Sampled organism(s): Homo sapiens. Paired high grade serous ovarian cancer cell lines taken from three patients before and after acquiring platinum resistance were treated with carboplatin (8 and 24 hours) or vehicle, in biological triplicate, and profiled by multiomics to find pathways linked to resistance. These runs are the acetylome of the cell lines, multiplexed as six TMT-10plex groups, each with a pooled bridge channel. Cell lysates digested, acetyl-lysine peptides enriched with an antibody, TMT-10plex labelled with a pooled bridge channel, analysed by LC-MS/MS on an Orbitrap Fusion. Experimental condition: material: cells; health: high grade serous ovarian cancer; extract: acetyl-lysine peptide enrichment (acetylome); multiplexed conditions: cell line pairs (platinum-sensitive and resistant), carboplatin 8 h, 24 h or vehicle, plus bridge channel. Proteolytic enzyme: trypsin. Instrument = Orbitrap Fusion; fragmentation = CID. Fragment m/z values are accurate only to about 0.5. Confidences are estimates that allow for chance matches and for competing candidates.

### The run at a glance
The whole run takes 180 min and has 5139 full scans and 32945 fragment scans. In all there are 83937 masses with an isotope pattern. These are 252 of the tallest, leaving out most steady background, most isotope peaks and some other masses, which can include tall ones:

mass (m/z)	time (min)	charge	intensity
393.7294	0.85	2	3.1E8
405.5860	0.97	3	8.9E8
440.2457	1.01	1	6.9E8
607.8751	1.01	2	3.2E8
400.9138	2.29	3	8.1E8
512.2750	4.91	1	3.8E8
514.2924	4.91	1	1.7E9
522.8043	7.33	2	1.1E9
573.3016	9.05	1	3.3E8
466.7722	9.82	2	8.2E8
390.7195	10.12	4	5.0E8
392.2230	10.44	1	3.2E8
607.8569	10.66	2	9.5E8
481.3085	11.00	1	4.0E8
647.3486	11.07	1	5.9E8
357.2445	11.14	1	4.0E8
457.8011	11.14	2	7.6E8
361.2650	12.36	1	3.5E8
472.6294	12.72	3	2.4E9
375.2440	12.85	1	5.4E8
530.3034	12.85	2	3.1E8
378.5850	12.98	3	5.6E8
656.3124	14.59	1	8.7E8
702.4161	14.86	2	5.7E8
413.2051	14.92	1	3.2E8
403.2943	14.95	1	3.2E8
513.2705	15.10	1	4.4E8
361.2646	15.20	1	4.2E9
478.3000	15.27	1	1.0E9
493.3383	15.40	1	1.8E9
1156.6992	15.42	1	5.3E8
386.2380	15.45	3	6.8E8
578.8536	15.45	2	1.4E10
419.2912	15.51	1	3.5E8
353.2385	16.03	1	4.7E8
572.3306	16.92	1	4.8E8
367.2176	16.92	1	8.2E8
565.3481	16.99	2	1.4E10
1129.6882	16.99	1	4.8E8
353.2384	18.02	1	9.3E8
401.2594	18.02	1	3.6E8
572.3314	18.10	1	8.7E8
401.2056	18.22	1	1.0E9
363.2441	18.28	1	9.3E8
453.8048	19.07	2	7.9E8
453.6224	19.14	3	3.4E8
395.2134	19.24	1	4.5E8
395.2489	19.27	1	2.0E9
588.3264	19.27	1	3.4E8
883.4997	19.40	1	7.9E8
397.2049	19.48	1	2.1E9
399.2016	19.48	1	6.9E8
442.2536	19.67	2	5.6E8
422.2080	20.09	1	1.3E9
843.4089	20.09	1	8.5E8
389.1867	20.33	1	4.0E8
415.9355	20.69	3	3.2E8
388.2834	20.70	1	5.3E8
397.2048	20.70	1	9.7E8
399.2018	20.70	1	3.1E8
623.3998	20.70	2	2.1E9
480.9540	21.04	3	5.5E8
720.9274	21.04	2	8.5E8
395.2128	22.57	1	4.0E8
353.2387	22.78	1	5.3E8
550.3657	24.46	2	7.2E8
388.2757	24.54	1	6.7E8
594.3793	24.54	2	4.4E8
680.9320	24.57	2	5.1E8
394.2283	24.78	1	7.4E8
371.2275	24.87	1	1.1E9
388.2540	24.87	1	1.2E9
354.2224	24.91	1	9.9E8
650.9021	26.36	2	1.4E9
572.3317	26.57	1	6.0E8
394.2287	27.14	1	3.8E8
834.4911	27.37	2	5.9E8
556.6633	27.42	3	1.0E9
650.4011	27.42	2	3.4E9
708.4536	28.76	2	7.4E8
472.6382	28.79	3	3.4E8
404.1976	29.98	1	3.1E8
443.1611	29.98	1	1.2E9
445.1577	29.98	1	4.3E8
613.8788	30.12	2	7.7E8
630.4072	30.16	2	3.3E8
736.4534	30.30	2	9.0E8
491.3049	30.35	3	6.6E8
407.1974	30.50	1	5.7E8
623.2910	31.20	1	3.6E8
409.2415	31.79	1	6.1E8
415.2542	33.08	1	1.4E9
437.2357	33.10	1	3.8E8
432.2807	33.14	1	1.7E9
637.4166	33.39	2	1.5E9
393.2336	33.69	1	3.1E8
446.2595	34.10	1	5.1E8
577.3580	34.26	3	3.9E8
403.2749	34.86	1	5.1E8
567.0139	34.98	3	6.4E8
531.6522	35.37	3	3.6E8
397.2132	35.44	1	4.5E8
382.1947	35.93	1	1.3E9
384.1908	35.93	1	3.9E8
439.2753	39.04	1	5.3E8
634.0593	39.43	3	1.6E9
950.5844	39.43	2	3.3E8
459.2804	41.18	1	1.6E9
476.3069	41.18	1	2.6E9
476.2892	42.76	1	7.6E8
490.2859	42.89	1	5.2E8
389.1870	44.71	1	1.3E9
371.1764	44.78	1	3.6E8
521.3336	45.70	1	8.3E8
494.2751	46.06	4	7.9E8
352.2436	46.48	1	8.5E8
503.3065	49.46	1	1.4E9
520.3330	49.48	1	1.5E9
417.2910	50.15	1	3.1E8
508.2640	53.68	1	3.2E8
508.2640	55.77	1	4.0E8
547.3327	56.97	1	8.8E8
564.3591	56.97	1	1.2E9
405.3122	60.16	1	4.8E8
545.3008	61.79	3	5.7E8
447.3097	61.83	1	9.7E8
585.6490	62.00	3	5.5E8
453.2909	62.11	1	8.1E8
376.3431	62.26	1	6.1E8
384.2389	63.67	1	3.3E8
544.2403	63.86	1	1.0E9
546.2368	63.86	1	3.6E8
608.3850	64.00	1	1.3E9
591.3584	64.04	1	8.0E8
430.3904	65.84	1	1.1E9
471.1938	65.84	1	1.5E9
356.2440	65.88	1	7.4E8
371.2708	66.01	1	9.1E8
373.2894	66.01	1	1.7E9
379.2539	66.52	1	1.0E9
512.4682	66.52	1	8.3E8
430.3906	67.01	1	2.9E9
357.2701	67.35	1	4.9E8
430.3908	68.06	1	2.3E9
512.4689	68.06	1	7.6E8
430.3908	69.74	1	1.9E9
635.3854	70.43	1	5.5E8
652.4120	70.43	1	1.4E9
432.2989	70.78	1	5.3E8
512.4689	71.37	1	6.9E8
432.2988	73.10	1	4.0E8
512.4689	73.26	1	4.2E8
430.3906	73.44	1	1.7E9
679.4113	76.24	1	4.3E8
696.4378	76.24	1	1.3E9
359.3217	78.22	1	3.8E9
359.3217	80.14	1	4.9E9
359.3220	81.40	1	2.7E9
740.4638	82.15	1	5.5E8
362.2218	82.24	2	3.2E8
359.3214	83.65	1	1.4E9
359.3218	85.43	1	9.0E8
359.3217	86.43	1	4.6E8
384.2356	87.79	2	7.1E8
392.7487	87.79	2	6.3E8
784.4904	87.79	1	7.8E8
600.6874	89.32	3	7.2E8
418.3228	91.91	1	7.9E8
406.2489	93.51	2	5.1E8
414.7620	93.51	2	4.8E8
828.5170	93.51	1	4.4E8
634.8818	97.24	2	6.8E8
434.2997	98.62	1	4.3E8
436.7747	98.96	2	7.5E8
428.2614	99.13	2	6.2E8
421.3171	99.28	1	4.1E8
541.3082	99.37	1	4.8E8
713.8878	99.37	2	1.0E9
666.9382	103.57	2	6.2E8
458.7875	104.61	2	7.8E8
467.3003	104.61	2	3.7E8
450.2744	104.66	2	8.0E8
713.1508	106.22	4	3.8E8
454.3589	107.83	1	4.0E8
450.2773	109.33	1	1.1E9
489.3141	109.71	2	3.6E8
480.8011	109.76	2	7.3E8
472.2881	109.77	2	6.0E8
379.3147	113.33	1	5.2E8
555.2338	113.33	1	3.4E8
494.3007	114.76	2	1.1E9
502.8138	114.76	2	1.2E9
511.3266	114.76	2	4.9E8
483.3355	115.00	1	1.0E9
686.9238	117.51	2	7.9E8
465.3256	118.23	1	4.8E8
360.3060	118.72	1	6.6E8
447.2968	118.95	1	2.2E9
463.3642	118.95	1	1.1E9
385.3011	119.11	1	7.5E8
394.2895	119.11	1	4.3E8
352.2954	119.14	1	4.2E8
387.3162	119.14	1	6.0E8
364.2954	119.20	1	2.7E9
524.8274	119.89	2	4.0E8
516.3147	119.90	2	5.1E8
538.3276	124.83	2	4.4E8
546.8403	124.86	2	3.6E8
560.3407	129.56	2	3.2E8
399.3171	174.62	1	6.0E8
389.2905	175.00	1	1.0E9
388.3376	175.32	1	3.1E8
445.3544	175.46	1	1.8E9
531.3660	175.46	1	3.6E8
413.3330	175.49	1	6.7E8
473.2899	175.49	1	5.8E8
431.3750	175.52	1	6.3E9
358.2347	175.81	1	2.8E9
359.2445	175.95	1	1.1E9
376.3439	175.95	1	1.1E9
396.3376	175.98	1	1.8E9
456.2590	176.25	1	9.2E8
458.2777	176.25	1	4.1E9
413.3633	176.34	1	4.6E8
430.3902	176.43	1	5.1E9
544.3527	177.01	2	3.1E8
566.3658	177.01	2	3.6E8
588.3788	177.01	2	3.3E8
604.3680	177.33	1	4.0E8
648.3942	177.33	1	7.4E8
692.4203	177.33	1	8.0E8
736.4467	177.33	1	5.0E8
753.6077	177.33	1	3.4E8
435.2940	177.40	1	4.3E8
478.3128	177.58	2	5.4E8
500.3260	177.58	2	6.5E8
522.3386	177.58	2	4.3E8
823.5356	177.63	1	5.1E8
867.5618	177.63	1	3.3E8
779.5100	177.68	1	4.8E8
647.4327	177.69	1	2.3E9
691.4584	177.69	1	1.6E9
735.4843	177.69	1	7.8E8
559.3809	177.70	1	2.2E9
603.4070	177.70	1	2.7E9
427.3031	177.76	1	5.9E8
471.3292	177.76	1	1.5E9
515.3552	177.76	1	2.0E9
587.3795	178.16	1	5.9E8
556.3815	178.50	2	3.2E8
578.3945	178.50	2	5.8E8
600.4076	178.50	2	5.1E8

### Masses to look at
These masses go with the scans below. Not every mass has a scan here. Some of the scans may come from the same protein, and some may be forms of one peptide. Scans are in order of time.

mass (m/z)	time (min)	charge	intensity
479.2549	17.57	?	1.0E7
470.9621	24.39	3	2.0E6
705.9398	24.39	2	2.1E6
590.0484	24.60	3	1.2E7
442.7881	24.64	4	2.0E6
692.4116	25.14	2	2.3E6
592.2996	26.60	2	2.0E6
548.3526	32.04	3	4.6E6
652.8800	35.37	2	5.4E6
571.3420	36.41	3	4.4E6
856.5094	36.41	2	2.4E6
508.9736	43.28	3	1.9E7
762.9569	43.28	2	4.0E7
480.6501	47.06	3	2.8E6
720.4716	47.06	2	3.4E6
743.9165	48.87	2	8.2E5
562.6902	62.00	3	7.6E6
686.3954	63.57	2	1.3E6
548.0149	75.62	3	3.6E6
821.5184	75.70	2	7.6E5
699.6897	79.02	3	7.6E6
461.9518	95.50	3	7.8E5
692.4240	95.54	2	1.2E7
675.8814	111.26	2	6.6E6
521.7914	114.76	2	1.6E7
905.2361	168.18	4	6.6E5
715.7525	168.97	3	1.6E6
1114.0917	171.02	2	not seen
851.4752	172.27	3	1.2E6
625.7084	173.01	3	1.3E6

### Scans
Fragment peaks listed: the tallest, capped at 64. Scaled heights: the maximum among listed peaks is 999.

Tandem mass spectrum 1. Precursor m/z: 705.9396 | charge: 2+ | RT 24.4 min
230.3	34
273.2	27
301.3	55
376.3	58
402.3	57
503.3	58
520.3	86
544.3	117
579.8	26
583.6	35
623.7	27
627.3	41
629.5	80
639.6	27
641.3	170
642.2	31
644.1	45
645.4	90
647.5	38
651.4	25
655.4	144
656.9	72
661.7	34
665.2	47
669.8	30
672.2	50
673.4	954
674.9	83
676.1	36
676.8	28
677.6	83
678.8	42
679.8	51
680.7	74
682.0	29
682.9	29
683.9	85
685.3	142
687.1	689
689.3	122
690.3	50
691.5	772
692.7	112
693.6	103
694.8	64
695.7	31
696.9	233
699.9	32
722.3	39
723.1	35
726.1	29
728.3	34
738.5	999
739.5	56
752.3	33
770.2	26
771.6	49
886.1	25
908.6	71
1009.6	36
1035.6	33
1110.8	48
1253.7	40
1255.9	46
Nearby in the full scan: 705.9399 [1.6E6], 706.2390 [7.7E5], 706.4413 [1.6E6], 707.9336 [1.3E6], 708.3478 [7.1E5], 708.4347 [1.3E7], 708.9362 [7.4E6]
Match: (+229.16)-ATTK(+42.01)PPPAK(+229.16)
Est. probability: 99%
Fragment assignments: {"376.3": "y1", "544.3": "y3", "641.3": "y4", "738.5": "y5", "908.6": "y6", "1009.6": "y7", "1110.8": "y8", "301.3": "b1", "402.3": "b2", "503.3": "b3", "673.4": "b4", "1035.6": "b8", "655.4": "b4-H2O", "752.3": "b5-H2O", "273.2": "a1", "645.4": "a4", "696.9": "precursor-H2O^2", "642.2": "y4 13C", "739.5": "y5 13C"}

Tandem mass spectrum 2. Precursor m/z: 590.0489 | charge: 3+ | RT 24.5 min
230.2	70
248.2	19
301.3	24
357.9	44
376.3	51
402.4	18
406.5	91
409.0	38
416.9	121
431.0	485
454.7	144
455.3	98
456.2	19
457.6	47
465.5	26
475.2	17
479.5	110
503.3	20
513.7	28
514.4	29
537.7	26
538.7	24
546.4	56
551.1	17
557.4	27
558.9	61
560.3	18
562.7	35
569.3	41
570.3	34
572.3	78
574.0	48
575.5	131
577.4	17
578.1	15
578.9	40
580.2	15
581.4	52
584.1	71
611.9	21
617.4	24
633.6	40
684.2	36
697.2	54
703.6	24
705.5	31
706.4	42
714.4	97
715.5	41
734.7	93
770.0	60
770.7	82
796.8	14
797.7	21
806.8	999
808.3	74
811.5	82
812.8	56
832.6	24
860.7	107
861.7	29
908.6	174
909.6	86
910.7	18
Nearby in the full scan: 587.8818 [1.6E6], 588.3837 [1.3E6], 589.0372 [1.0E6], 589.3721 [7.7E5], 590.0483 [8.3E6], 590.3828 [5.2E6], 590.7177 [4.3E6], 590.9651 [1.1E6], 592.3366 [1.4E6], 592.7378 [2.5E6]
Compared with scan 1, the neutral mass is about 357.26 Da heavier. Shared peaks include scan 1's b1, b3 and y1.
Match: (+229.16)-ATTK(+229.16)PPPAK(+42.01)K(+229.16)
Est. probability: 99%
Fragment assignments: {"376.3": "y1", "546.4": "y2", "617.4": "y3", "714.4": "y4", "811.5": "y5", "406.5": "y5^2", "908.6": "y6", "454.7": "y6^2", "734.7": "y9^2", "301.3": "b1", "503.3": "b3", "860.7": "b4", "431.0": "b4^2", "479.5": "b5^2", "611.9": "b8^2", "715.5": "y4 13C", "861.7": "b4 13C", "909.6": "y6 13C"}

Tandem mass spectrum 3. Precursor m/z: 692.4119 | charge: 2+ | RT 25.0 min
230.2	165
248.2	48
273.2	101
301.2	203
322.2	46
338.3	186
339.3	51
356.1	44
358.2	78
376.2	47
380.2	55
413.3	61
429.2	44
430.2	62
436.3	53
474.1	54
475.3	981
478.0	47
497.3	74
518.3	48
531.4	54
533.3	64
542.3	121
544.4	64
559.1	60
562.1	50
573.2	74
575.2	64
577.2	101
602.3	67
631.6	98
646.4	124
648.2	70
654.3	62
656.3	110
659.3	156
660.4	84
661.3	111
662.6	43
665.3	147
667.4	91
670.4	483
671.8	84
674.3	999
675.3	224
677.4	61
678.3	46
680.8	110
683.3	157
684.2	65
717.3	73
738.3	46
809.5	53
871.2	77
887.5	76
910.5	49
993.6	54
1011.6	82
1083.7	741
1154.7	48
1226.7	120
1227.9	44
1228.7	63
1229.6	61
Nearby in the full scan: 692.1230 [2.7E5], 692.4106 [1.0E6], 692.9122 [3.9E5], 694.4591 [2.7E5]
Match: (+229.16)-APVK(+42.01)AATTPTR
Est. probability: 99%
Fragment assignments: {"646.4": "y6", "717.3": "y7", "887.5": "y8", "1083.7": "y10", "542.3": "y10^2", "301.2": "b1", "497.3": "b3", "667.4": "b4", "809.5": "b6", "910.5": "b7", "1011.6": "b8", "356.1": "y3-NH3", "380.2": "b2-H2O", "993.6": "b8-H2O", "273.2": "a1", "683.3": "precursor-H2O^2"}

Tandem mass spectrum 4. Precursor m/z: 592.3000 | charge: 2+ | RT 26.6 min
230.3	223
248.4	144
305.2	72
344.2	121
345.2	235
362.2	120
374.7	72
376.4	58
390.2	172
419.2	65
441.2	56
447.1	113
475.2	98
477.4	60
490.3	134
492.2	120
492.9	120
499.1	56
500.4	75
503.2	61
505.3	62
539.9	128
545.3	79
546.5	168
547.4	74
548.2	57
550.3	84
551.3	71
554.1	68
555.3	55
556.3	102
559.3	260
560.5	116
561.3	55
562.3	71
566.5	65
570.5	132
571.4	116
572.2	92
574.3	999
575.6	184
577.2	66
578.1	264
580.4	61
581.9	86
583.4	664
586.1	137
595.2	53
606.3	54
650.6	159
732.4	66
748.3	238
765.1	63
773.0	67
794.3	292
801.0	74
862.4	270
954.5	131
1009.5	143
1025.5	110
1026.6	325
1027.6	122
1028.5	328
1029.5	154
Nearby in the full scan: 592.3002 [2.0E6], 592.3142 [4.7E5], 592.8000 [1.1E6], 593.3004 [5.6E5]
Match: (+229.16)-C(+57.02)GMK(+42.01)NFR
Est. probability: 99%
Fragment assignments: {"606.3": "y4", "794.3": "y6", "390.2": "b1", "447.1": "b2", "578.1": "b3", "748.3": "b4", "862.4": "b5", "1009.5": "b6", "305.2": "y2-NH3", "362.2": "a1", "550.3": "a3", "583.4": "precursor-H2O^2"}

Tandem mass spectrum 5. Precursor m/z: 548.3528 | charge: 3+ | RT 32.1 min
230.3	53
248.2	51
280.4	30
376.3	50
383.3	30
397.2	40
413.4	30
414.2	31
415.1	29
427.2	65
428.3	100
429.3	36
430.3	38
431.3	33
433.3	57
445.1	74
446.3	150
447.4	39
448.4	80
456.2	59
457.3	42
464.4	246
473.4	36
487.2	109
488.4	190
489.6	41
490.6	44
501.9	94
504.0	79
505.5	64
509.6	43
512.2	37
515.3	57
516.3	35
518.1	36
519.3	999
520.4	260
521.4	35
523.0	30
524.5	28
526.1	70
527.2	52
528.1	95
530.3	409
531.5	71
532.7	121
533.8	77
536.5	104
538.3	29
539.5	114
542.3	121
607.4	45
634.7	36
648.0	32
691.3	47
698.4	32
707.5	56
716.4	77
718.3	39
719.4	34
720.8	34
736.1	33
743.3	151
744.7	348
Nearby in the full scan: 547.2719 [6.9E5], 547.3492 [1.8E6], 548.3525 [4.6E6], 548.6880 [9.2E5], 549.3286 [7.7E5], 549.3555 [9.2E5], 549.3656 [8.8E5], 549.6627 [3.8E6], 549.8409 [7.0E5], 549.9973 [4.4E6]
Match: (+229.16)-SLGTQPPK(+229.16)K(+229.16)
Est. probability: 30%
Fragment assignments: {"376.3": "y1", "464.4": "y4^2", "430.3": "b2", "487.2": "b3", "542.3": "precursor-H2O^3"}

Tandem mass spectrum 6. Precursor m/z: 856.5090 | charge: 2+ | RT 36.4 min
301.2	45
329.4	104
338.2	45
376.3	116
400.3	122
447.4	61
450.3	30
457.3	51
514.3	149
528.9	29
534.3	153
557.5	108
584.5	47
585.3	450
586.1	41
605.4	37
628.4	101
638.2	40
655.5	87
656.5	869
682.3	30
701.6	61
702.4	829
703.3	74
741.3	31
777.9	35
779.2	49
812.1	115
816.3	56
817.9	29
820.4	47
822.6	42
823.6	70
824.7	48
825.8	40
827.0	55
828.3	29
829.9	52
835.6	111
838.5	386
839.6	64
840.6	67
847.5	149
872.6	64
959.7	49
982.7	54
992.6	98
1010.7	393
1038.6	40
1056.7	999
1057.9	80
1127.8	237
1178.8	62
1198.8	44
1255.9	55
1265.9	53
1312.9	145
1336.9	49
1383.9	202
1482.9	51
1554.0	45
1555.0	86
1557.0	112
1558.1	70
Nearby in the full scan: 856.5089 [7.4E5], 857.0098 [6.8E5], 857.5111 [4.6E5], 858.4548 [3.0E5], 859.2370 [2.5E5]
Match: (+229.16)-VAGGAAPSK(+42.01)PASAK(+229.16)
Est. probability: 99%
Fragment assignments: {"376.3": "y1", "447.4": "y2", "534.3": "y3", "605.4": "y4", "702.4": "y5", "872.6": "y6", "959.7": "y7", "1056.7": "y8", "528.9": "y8^2", "1127.8": "y9", "1198.8": "y10", "1255.9": "y11", "1312.9": "y12", "1383.9": "y13", "329.4": "b1", "400.3": "b2", "457.3": "b3", "514.3": "b4", "585.3": "b5", "656.5": "b6", "840.6": "b8", "1010.7": "b9", "1178.8": "b11", "1265.9": "b12", "1336.9": "b13", "1038.6": "y8-H2O", "822.6": "b8-H2O", "992.6": "b9-H2O", "301.2": "a1", "557.5": "a5", "982.7": "a9", "628.4": "a6 or y11^2", "847.5": "precursor-H2O^2", "586.1": "b5 13C", "703.3": "y5 13C"}

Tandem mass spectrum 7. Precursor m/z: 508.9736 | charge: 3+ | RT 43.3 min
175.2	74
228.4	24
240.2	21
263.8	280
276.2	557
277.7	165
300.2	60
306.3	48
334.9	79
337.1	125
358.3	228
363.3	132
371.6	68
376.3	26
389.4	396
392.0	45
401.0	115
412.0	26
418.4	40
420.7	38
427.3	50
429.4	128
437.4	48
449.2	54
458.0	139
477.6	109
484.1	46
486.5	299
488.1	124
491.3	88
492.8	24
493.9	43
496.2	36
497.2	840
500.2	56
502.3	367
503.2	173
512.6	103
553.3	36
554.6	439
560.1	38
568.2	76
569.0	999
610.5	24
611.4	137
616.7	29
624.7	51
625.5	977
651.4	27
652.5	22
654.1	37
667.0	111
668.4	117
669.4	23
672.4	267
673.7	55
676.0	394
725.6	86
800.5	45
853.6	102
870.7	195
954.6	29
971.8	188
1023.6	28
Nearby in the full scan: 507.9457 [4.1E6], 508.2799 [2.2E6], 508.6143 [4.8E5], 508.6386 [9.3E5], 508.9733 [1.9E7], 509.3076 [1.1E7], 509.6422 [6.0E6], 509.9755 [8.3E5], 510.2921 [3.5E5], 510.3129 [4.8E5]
Match: (+229.16)-QPVGGGQK(+42.01)LLTR
Est. probability: 99%
Fragment assignments: {"175.2": "y1", "276.2": "y2", "389.4": "y3", "502.3": "y4", "672.4": "y5", "337.1": "y5^2", "800.5": "y6", "401.0": "y6^2", "429.4": "y7^2", "458.0": "y8^2", "971.8": "y9", "486.5": "y9^2", "358.3": "b1", "554.6": "b3", "277.7": "b3^2", "611.4": "b4", "668.4": "b5", "725.6": "b6", "363.3": "b6^2", "853.6": "b7", "1023.6": "b8", "512.6": "b8^2", "569.0": "b9^2", "625.5": "b10^2", "676.0": "b11^2", "651.4": "b5-NH3", "667.0": "b11-H2O^2", "669.4": "b5 13C"}

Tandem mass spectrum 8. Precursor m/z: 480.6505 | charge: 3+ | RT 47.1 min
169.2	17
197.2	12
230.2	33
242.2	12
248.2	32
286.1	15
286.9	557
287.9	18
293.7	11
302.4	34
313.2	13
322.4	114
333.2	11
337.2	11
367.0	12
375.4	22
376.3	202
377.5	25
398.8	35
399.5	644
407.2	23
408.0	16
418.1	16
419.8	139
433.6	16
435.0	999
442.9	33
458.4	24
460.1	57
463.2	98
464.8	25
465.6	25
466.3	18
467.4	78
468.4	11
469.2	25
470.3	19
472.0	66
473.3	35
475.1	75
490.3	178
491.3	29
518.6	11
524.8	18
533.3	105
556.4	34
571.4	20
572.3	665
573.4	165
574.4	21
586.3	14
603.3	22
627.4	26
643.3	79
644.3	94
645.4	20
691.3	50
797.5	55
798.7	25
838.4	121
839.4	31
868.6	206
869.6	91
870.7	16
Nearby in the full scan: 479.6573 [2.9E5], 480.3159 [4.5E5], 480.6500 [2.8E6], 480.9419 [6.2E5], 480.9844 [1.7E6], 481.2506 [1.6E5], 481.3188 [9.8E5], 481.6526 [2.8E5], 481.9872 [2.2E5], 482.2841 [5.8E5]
Match: (+229.16)-QVVAK(+42.01)APVK(+229.16)
Est. probability: 98%
Fragment assignments: {"376.3": "y1", "572.3": "y3", "286.9": "y3^2", "643.3": "y4", "322.4": "y4^2", "407.2": "y5^2", "442.9": "y6^2", "556.4": "b3", "627.4": "b4", "797.5": "b5", "399.5": "b5^2", "868.6": "b6", "435.0": "b6^2", "458.4": "y2-NH3", "533.3": "b8^2 or y8-NH3^2", "377.5": "y1 13C", "573.4": "y3 13C", "798.7": "b5 13C", "869.6": "b6 13C"}

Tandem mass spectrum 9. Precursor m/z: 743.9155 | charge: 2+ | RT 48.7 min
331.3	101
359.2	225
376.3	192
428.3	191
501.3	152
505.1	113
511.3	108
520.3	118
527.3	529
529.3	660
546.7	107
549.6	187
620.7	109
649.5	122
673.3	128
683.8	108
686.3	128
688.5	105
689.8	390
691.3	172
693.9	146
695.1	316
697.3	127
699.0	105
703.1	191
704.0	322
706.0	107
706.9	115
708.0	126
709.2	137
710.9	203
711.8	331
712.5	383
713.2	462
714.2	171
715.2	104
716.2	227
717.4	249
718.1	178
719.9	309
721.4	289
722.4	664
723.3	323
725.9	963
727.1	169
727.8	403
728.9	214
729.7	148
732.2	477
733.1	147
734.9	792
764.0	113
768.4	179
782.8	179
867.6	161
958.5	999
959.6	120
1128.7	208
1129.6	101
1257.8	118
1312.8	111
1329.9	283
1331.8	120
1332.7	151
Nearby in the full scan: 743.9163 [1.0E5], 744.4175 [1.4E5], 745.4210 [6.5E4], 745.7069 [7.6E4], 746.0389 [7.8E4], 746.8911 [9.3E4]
Match: (+229.16)-EK(+42.01)PAAVATAMAR
Est. probability: 99%
Fragment assignments: {"958.5": "y10", "1128.7": "y11", "359.2": "b1", "529.3": "b2", "697.3": "b4", "768.4": "b5", "867.6": "b6", "1312.8": "b11", "511.3": "b2-H2O", "331.3": "a1", "501.3": "a2", "734.9": "precursor-H2O^2", "959.6": "y10 13C", "1129.6": "y11 13C"}

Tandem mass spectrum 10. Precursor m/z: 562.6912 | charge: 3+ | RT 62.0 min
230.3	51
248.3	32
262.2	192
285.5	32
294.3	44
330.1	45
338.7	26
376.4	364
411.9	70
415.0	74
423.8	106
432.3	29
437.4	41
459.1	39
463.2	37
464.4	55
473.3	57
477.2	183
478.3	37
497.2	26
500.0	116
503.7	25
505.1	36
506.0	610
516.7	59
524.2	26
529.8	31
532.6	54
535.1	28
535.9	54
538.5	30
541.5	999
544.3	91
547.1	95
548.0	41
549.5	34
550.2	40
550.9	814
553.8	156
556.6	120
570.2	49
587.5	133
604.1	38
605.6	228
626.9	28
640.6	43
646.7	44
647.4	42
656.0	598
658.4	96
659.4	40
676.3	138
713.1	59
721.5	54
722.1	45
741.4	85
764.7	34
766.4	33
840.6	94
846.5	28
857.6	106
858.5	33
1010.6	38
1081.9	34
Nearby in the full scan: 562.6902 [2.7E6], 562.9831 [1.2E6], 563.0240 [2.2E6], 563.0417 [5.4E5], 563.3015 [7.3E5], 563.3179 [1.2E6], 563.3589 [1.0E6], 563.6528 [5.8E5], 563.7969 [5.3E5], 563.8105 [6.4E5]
Match: (+229.16)-ITPVTVK(+42.01)AQTK(+229.16)
Est. probability: 99%
Fragment assignments: {"376.4": "y1", "477.2": "y2", "676.3": "y4", "846.5": "y5", "423.8": "y5^2", "640.6": "b4", "741.4": "b5", "840.6": "b6", "1010.6": "b7", "506.0": "b7^2", "1081.9": "b8", "656.0": "b10^2", "587.5": "y3-H2O", "658.4": "y4-H2O", "541.5": "b8^2 or b3", "605.6": "y3 or b9^2", "478.3": "y2 13C"}

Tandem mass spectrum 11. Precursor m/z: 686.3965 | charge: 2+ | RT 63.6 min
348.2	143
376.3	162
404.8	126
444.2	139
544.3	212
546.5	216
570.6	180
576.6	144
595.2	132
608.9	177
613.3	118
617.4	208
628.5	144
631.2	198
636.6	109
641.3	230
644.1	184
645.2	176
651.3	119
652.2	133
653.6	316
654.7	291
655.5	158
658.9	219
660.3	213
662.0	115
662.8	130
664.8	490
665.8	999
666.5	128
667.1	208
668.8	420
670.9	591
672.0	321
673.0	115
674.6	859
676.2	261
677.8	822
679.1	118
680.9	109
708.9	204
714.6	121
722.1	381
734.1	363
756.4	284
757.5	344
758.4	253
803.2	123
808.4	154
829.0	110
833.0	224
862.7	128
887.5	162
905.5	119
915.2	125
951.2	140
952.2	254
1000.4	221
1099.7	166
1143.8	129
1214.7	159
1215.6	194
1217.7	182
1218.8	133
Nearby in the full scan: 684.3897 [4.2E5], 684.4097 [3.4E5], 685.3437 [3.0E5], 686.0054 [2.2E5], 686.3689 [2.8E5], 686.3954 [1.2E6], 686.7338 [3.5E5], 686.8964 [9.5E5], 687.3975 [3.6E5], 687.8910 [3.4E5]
Match: no reliable match

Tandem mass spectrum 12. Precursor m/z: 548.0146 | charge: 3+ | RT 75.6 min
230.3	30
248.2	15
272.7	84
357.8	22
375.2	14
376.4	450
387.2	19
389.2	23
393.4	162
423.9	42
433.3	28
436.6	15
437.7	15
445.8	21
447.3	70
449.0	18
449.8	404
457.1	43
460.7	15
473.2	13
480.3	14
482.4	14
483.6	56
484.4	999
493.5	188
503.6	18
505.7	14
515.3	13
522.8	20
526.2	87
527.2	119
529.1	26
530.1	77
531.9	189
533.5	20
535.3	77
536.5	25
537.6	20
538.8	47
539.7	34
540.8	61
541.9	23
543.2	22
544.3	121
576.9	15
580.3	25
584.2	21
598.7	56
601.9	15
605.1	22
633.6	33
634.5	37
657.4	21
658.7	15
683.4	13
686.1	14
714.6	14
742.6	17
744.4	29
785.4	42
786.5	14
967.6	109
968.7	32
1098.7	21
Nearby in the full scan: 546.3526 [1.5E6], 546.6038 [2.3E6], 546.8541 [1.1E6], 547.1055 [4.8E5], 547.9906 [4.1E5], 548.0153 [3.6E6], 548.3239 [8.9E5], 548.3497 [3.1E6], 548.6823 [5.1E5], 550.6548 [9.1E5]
Match: (+229.16)-ATAK(+42.01)AALSLPAK(+229.16)
Est. probability: 99%
Fragment assignments: {"376.4": "y1", "447.3": "y2", "544.3": "y3", "272.7": "y3^2", "657.4": "y4", "744.4": "y5", "357.8": "b5^2", "785.4": "b6", "393.4": "b6^2", "449.8": "b7^2", "493.5": "b8^2", "1098.7": "b9", "526.2": "y3-H2O", "527.2": "y3-NH3", "967.6": "b8-H2O", "484.4": "b8-H2O^2", "786.5": "b6 13C", "968.7": "b8-H2O 13C"}

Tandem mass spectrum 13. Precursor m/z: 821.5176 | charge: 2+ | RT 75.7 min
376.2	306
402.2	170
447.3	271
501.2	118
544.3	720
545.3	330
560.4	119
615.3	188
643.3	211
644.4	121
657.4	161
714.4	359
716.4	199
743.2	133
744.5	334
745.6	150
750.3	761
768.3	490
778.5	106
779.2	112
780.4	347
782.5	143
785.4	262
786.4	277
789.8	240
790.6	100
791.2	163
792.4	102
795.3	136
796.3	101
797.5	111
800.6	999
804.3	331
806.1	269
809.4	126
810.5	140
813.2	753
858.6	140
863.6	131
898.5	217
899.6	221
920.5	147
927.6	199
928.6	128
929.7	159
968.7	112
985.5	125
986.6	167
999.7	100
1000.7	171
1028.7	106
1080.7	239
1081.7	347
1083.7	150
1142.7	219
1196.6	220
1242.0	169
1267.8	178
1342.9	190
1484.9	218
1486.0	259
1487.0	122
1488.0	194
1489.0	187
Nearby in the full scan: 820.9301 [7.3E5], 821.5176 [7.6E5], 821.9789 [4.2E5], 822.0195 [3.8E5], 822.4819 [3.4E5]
Same neutral mass as scan 12, in a different charge state and at about the same time. The peaks in common include that scan's b6, y1, y2, y3, y4 and y5.
Match: (+229.16)-ATAK(+42.01)AALSLPAK(+229.16)
Est. probability: 99%
Fragment assignments: {"376.2": "y1", "447.3": "y2", "544.3": "y3", "657.4": "y4", "744.5": "y5", "928.6": "y7", "999.7": "y8", "402.2": "b2", "643.3": "b4", "714.4": "b5", "785.4": "b6", "898.5": "b7", "985.5": "b8", "1080.7": "b9-H2O", "615.3": "a4", "545.3": "y3 13C", "745.6": "y5 13C"}

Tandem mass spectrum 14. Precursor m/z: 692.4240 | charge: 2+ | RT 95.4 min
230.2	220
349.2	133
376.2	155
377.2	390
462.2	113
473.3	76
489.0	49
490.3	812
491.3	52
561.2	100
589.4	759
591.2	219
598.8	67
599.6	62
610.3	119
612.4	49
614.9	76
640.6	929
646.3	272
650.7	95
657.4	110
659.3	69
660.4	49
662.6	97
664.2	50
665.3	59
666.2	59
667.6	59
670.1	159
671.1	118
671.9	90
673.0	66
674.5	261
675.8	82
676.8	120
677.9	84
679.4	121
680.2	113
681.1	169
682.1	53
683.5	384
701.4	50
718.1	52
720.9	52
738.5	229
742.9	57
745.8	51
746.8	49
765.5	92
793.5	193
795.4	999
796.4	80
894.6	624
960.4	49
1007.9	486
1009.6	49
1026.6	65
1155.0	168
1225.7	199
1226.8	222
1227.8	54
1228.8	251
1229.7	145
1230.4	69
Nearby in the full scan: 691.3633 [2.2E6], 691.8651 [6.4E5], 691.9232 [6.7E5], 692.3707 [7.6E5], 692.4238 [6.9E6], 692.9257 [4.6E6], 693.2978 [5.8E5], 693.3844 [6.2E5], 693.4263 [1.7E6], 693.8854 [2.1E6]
Match: (+229.16)-FLVGFTNK(+229.16)
Est. probability: 99%
Fragment assignments: {"376.2": "y1", "591.2": "y3", "738.5": "y4", "795.4": "y5", "894.6": "y6", "1007.9": "y7", "377.2": "b1", "589.4": "b3", "646.3": "b4", "793.5": "b5", "349.2": "a1", "462.2": "a2", "561.2": "a3", "765.5": "a5", "490.3": "y2 or b2", "683.5": "precursor-H2O^2", "796.4": "y5 13C"}

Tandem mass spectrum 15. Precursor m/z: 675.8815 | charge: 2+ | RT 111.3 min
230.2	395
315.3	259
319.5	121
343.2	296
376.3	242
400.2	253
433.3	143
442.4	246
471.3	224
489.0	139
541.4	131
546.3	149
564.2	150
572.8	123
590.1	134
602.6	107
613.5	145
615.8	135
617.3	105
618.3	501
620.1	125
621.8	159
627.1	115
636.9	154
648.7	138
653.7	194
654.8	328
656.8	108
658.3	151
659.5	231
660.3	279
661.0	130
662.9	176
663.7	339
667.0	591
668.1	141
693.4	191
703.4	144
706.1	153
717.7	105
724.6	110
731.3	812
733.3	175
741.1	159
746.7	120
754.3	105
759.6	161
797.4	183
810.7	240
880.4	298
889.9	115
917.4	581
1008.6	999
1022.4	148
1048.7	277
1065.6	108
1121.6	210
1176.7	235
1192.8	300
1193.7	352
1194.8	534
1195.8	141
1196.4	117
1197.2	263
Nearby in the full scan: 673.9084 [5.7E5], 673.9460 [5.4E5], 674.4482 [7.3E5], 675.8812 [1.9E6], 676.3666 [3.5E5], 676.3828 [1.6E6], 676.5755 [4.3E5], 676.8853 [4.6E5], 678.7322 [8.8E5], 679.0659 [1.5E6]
Match: (+229.16)-LGAFLWMQR
Est. probability: 99%
Fragment assignments: {"620.1": "y4", "733.3": "y5", "880.4": "y6", "1008.6": "y8", "343.2": "b1", "400.2": "b2", "471.3": "b3", "618.3": "b4", "731.3": "b5", "917.4": "b6", "1048.7": "b7", "1176.7": "b8", "315.3": "a1", "667.0": "precursor-H2O^2"}

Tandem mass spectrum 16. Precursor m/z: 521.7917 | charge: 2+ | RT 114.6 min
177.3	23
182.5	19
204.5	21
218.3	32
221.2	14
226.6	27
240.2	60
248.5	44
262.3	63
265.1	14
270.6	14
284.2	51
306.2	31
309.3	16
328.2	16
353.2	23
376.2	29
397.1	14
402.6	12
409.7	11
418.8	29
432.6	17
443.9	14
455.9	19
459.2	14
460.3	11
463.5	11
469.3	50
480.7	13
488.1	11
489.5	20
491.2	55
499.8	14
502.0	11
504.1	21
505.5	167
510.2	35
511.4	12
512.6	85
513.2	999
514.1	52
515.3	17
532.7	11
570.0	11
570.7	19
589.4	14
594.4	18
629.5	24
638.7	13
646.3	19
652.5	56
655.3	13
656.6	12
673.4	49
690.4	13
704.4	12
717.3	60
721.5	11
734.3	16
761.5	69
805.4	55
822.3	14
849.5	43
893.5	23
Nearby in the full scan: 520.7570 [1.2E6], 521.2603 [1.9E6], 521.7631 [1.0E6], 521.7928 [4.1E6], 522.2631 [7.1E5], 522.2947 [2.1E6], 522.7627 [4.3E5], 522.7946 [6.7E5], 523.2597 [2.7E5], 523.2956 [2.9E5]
Match: unassigned

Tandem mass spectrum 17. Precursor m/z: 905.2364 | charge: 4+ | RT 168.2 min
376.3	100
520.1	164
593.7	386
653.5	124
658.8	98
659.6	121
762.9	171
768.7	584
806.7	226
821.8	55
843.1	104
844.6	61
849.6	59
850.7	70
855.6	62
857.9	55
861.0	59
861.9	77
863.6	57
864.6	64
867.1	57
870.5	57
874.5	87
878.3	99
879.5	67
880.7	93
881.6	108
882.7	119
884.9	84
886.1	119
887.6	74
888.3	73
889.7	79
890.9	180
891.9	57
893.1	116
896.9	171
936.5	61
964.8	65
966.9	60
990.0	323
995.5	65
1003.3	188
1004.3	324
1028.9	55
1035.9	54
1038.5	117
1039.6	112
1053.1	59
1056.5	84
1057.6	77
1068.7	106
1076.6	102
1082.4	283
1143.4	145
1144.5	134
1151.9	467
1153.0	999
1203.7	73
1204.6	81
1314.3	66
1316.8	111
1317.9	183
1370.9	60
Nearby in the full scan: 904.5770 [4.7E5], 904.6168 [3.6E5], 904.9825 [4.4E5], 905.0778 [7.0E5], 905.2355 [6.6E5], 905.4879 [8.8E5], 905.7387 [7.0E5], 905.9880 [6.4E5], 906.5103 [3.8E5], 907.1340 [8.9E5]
Match: (+229.16)-QATFEYSFIPAEPMGGRPFGLVINLNYK(+229.16)
Est. probability: 90%
Fragment assignments: {"376.3": "y1", "653.5": "y3", "880.7": "y5", "1003.3": "y16^2", "1151.9": "y19^2", "1203.7": "b8", "1316.8": "b9", "863.6": "y5-NH3", "1038.5": "b7-H2O", "1056.5": "b7 or b17^2"}

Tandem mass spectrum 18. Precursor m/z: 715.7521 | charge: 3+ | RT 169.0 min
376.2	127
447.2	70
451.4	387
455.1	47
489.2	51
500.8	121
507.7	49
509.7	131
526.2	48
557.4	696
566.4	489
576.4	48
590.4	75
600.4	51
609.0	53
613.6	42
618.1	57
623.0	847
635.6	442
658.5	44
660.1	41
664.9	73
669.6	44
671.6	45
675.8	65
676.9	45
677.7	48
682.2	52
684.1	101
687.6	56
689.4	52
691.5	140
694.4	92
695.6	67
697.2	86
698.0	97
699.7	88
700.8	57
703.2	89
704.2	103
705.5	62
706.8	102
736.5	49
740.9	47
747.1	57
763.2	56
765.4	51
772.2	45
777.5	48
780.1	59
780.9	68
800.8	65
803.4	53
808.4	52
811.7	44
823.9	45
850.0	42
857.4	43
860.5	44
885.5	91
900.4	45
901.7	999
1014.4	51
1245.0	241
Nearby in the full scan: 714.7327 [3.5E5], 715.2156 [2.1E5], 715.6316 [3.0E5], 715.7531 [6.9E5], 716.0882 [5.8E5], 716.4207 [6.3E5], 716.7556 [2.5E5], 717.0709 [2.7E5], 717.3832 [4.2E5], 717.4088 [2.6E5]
Match: (+229.16)-LIMAMQTLIPIDEAK(+229.16)
Est. probability: 99%
Fragment assignments: {"376.2": "y1", "576.4": "y3", "691.5": "y4", "901.7": "y6", "451.4": "y6^2", "780.1": "y12^2", "658.5": "b4", "509.7": "b7^2", "566.4": "b8^2", "1245.0": "b9", "623.0": "b9^2", "671.6": "b10^2", "850.0": "b13^2", "885.5": "b14^2", "500.8": "b7-H2O^2", "557.4": "b8-H2O^2"}

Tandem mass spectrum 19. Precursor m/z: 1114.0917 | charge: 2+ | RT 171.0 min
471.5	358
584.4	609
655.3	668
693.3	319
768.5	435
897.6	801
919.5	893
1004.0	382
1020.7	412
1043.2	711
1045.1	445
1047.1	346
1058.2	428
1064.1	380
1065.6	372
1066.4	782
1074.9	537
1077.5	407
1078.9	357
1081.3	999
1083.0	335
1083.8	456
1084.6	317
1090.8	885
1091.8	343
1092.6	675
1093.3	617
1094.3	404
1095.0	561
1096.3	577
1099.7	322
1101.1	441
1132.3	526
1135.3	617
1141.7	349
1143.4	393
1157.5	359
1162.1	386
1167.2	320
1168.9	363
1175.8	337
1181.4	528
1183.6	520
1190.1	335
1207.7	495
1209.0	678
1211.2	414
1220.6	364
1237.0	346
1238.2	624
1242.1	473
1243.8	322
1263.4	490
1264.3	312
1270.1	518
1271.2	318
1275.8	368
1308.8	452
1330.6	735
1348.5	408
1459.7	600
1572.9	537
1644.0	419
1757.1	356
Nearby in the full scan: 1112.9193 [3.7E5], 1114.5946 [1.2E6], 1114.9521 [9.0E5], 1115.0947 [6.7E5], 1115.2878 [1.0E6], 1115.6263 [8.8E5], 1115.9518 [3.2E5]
Match: (+229.16)-AGLLALEFYTPEAFNWR
Est. probability: 99%
Fragment assignments: {"693.3": "y5", "919.5": "y7", "1183.6": "y9", "1330.6": "y10", "1459.7": "y11", "1572.9": "y12", "584.4": "b4", "655.3": "b5", "768.5": "b6", "897.6": "b7", "1207.7": "b9", "1308.8": "b10"}

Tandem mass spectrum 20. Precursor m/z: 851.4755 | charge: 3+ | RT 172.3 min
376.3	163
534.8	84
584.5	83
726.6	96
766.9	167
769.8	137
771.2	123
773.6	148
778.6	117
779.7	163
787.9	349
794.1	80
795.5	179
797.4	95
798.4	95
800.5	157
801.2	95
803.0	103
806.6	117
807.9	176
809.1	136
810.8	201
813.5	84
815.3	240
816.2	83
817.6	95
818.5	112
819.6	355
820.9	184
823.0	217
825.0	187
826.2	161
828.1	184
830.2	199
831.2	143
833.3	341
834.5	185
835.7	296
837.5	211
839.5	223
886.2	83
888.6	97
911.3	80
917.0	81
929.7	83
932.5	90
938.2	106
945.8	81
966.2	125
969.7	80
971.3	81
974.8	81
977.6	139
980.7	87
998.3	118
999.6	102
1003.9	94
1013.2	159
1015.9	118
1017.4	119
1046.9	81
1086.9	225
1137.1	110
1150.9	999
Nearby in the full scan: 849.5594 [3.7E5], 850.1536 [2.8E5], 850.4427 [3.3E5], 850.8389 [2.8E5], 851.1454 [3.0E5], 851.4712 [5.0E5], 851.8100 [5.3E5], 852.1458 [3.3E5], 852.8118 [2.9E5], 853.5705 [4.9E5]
Match: (+229.16)-EMGLLLLSVVVTSRPEAFQPH
Est. probability: 99%
Fragment assignments: {"1003.9": "y18^2", "773.6": "b5", "999.6": "b7", "977.6": "b16^2", "1013.2": "b17^2", "1150.9": "b19^2", "1086.9": "b18^2 or b8"}

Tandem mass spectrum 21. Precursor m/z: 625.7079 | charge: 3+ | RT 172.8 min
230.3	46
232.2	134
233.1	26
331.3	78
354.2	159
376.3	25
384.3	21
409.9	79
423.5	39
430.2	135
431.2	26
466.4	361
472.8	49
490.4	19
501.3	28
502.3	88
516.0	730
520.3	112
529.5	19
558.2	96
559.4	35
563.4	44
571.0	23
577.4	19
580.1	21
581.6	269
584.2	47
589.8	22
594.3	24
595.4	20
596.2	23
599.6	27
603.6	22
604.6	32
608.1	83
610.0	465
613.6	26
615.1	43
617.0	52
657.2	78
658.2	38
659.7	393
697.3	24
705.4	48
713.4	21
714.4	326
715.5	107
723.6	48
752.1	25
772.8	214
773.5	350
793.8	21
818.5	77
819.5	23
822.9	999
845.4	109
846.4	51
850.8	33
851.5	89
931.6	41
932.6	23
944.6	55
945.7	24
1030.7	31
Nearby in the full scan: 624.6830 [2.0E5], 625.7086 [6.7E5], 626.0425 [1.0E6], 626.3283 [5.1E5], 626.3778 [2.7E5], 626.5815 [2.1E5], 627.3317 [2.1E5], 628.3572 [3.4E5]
Match: (+229.16)-YLAQIIVMGVQVVGR
Est. probability: 99%
Fragment assignments: {"232.2": "y2", "331.3": "y3", "430.2": "y4", "558.2": "y5", "714.4": "y7", "845.4": "y8", "472.8": "y9^2", "577.4": "b3", "705.4": "b4", "818.5": "b5", "931.6": "b6", "466.4": "b6^2", "1030.7": "b7", "516.0": "b7^2", "581.6": "b8^2", "610.0": "b9^2", "659.7": "b10^2", "772.8": "b12^2", "822.9": "b13^2", "431.2": "y4 13C", "559.4": "y5 13C", "715.5": "y7 13C", "819.5": "b5 13C", "846.4": "y8 13C", "932.6": "b6 13C"}

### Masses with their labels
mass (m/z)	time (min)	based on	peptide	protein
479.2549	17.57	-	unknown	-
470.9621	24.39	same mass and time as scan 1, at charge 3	(+229.16)-ATTK(+42.01)PPPAK(+229.16)	NOLC1
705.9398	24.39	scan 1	(+229.16)-ATTK(+42.01)PPPAK(+229.16)	NOLC1
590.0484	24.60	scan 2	(+229.16)-ATTK(+229.16)PPPAK(+42.01)K(+229.16)	NOLC1
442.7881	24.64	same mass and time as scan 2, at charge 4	(+229.16)-ATTK(+229.16)PPPAK(+42.01)K(+229.16)	NOLC1
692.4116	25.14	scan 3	(+229.16)-APVK(+42.01)AATTPTR	NOLC1
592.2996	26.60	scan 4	(+229.16)-C(+57.02)GMK(+42.01)NFR	UBE2L3
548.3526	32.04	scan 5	(+229.16)-SLGTQPPK(+229.16)K(+229.16) (only a guess)	NOLC1, if the peptide is right
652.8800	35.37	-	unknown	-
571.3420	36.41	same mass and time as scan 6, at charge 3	(+229.16)-VAGGAAPSK(+42.01)PASAK(+229.16)	NOLC1
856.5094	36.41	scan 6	(+229.16)-VAGGAAPSK(+42.01)PASAK(+229.16)	NOLC1
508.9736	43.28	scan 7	(+229.16)-QPVGGGQK(+42.01)LLTR	NOLC1
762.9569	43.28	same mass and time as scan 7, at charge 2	(+229.16)-QPVGGGQK(+42.01)LLTR	NOLC1
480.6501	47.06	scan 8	(+229.16)-QVVAK(+42.01)APVK(+229.16)	NOLC1
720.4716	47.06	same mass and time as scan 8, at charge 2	(+229.16)-QVVAK(+42.01)APVK(+229.16)	NOLC1
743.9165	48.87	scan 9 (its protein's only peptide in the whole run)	(+229.16)-EK(+42.01)PAAVATAMAR	FANCI (rests on one peptide)
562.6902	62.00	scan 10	(+229.16)-ITPVTVK(+42.01)AQTK(+229.16)	NOLC1
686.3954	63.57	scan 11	unknown	-
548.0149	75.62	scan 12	(+229.16)-ATAK(+42.01)AALSLPAK(+229.16)	NOLC1
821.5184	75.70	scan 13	(+229.16)-ATAK(+42.01)AALSLPAK(+229.16)	NOLC1
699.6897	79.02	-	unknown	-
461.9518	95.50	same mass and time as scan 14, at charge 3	(+229.16)-FLVGFTNK(+229.16)	SSR1
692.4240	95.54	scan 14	(+229.16)-FLVGFTNK(+229.16)	SSR1
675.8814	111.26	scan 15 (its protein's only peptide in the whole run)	(+229.16)-LGAFLWMQR	TCEAL2 (or a close relative) (rests on one peptide)
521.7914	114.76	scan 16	unknown	-
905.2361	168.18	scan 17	(+229.16)-QATFEYSFIPAEPMGGRPFGLVINLNYK(+229.16)	SSR1
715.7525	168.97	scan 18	(+229.16)-LIMAMQTLIPIDEAK(+229.16)	IPO4
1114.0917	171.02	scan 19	(+229.16)-AGLLALEFYTPEAFNWR	DPP3
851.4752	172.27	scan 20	(+229.16)-EMGLLLLSVVVTSRPEAFQPH	IPO4
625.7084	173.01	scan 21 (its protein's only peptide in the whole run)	(+229.16)-YLAQIIVMGVQVVGR	PAM16 (or a close relative) (rests on one peptide)

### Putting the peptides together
- Scans 1, 2, 3, 6, 7, 8, 10, 12 and 13: 8 peptides of Nucleolar and coiled-body phosphoprotein 1 (NOLC1, Q14978). These scans cover residues 187-197, 247-262, 348-357, 408-419, 449-460 and 497-510 of its 699 residues. Scan 5 may belong here too.
- Scans 14 and 17: 2 peptides of Translocon-associated protein subunit alpha (SSR1, P43307). These scans cover residues 103-110 and 151-178 of its 286 residues.
- Scans 18 and 20: 2 peptides of Importin-4 (IPO4, Q8TEX9). These scans cover residues 136-156 and 206-220 of its 1081 residues.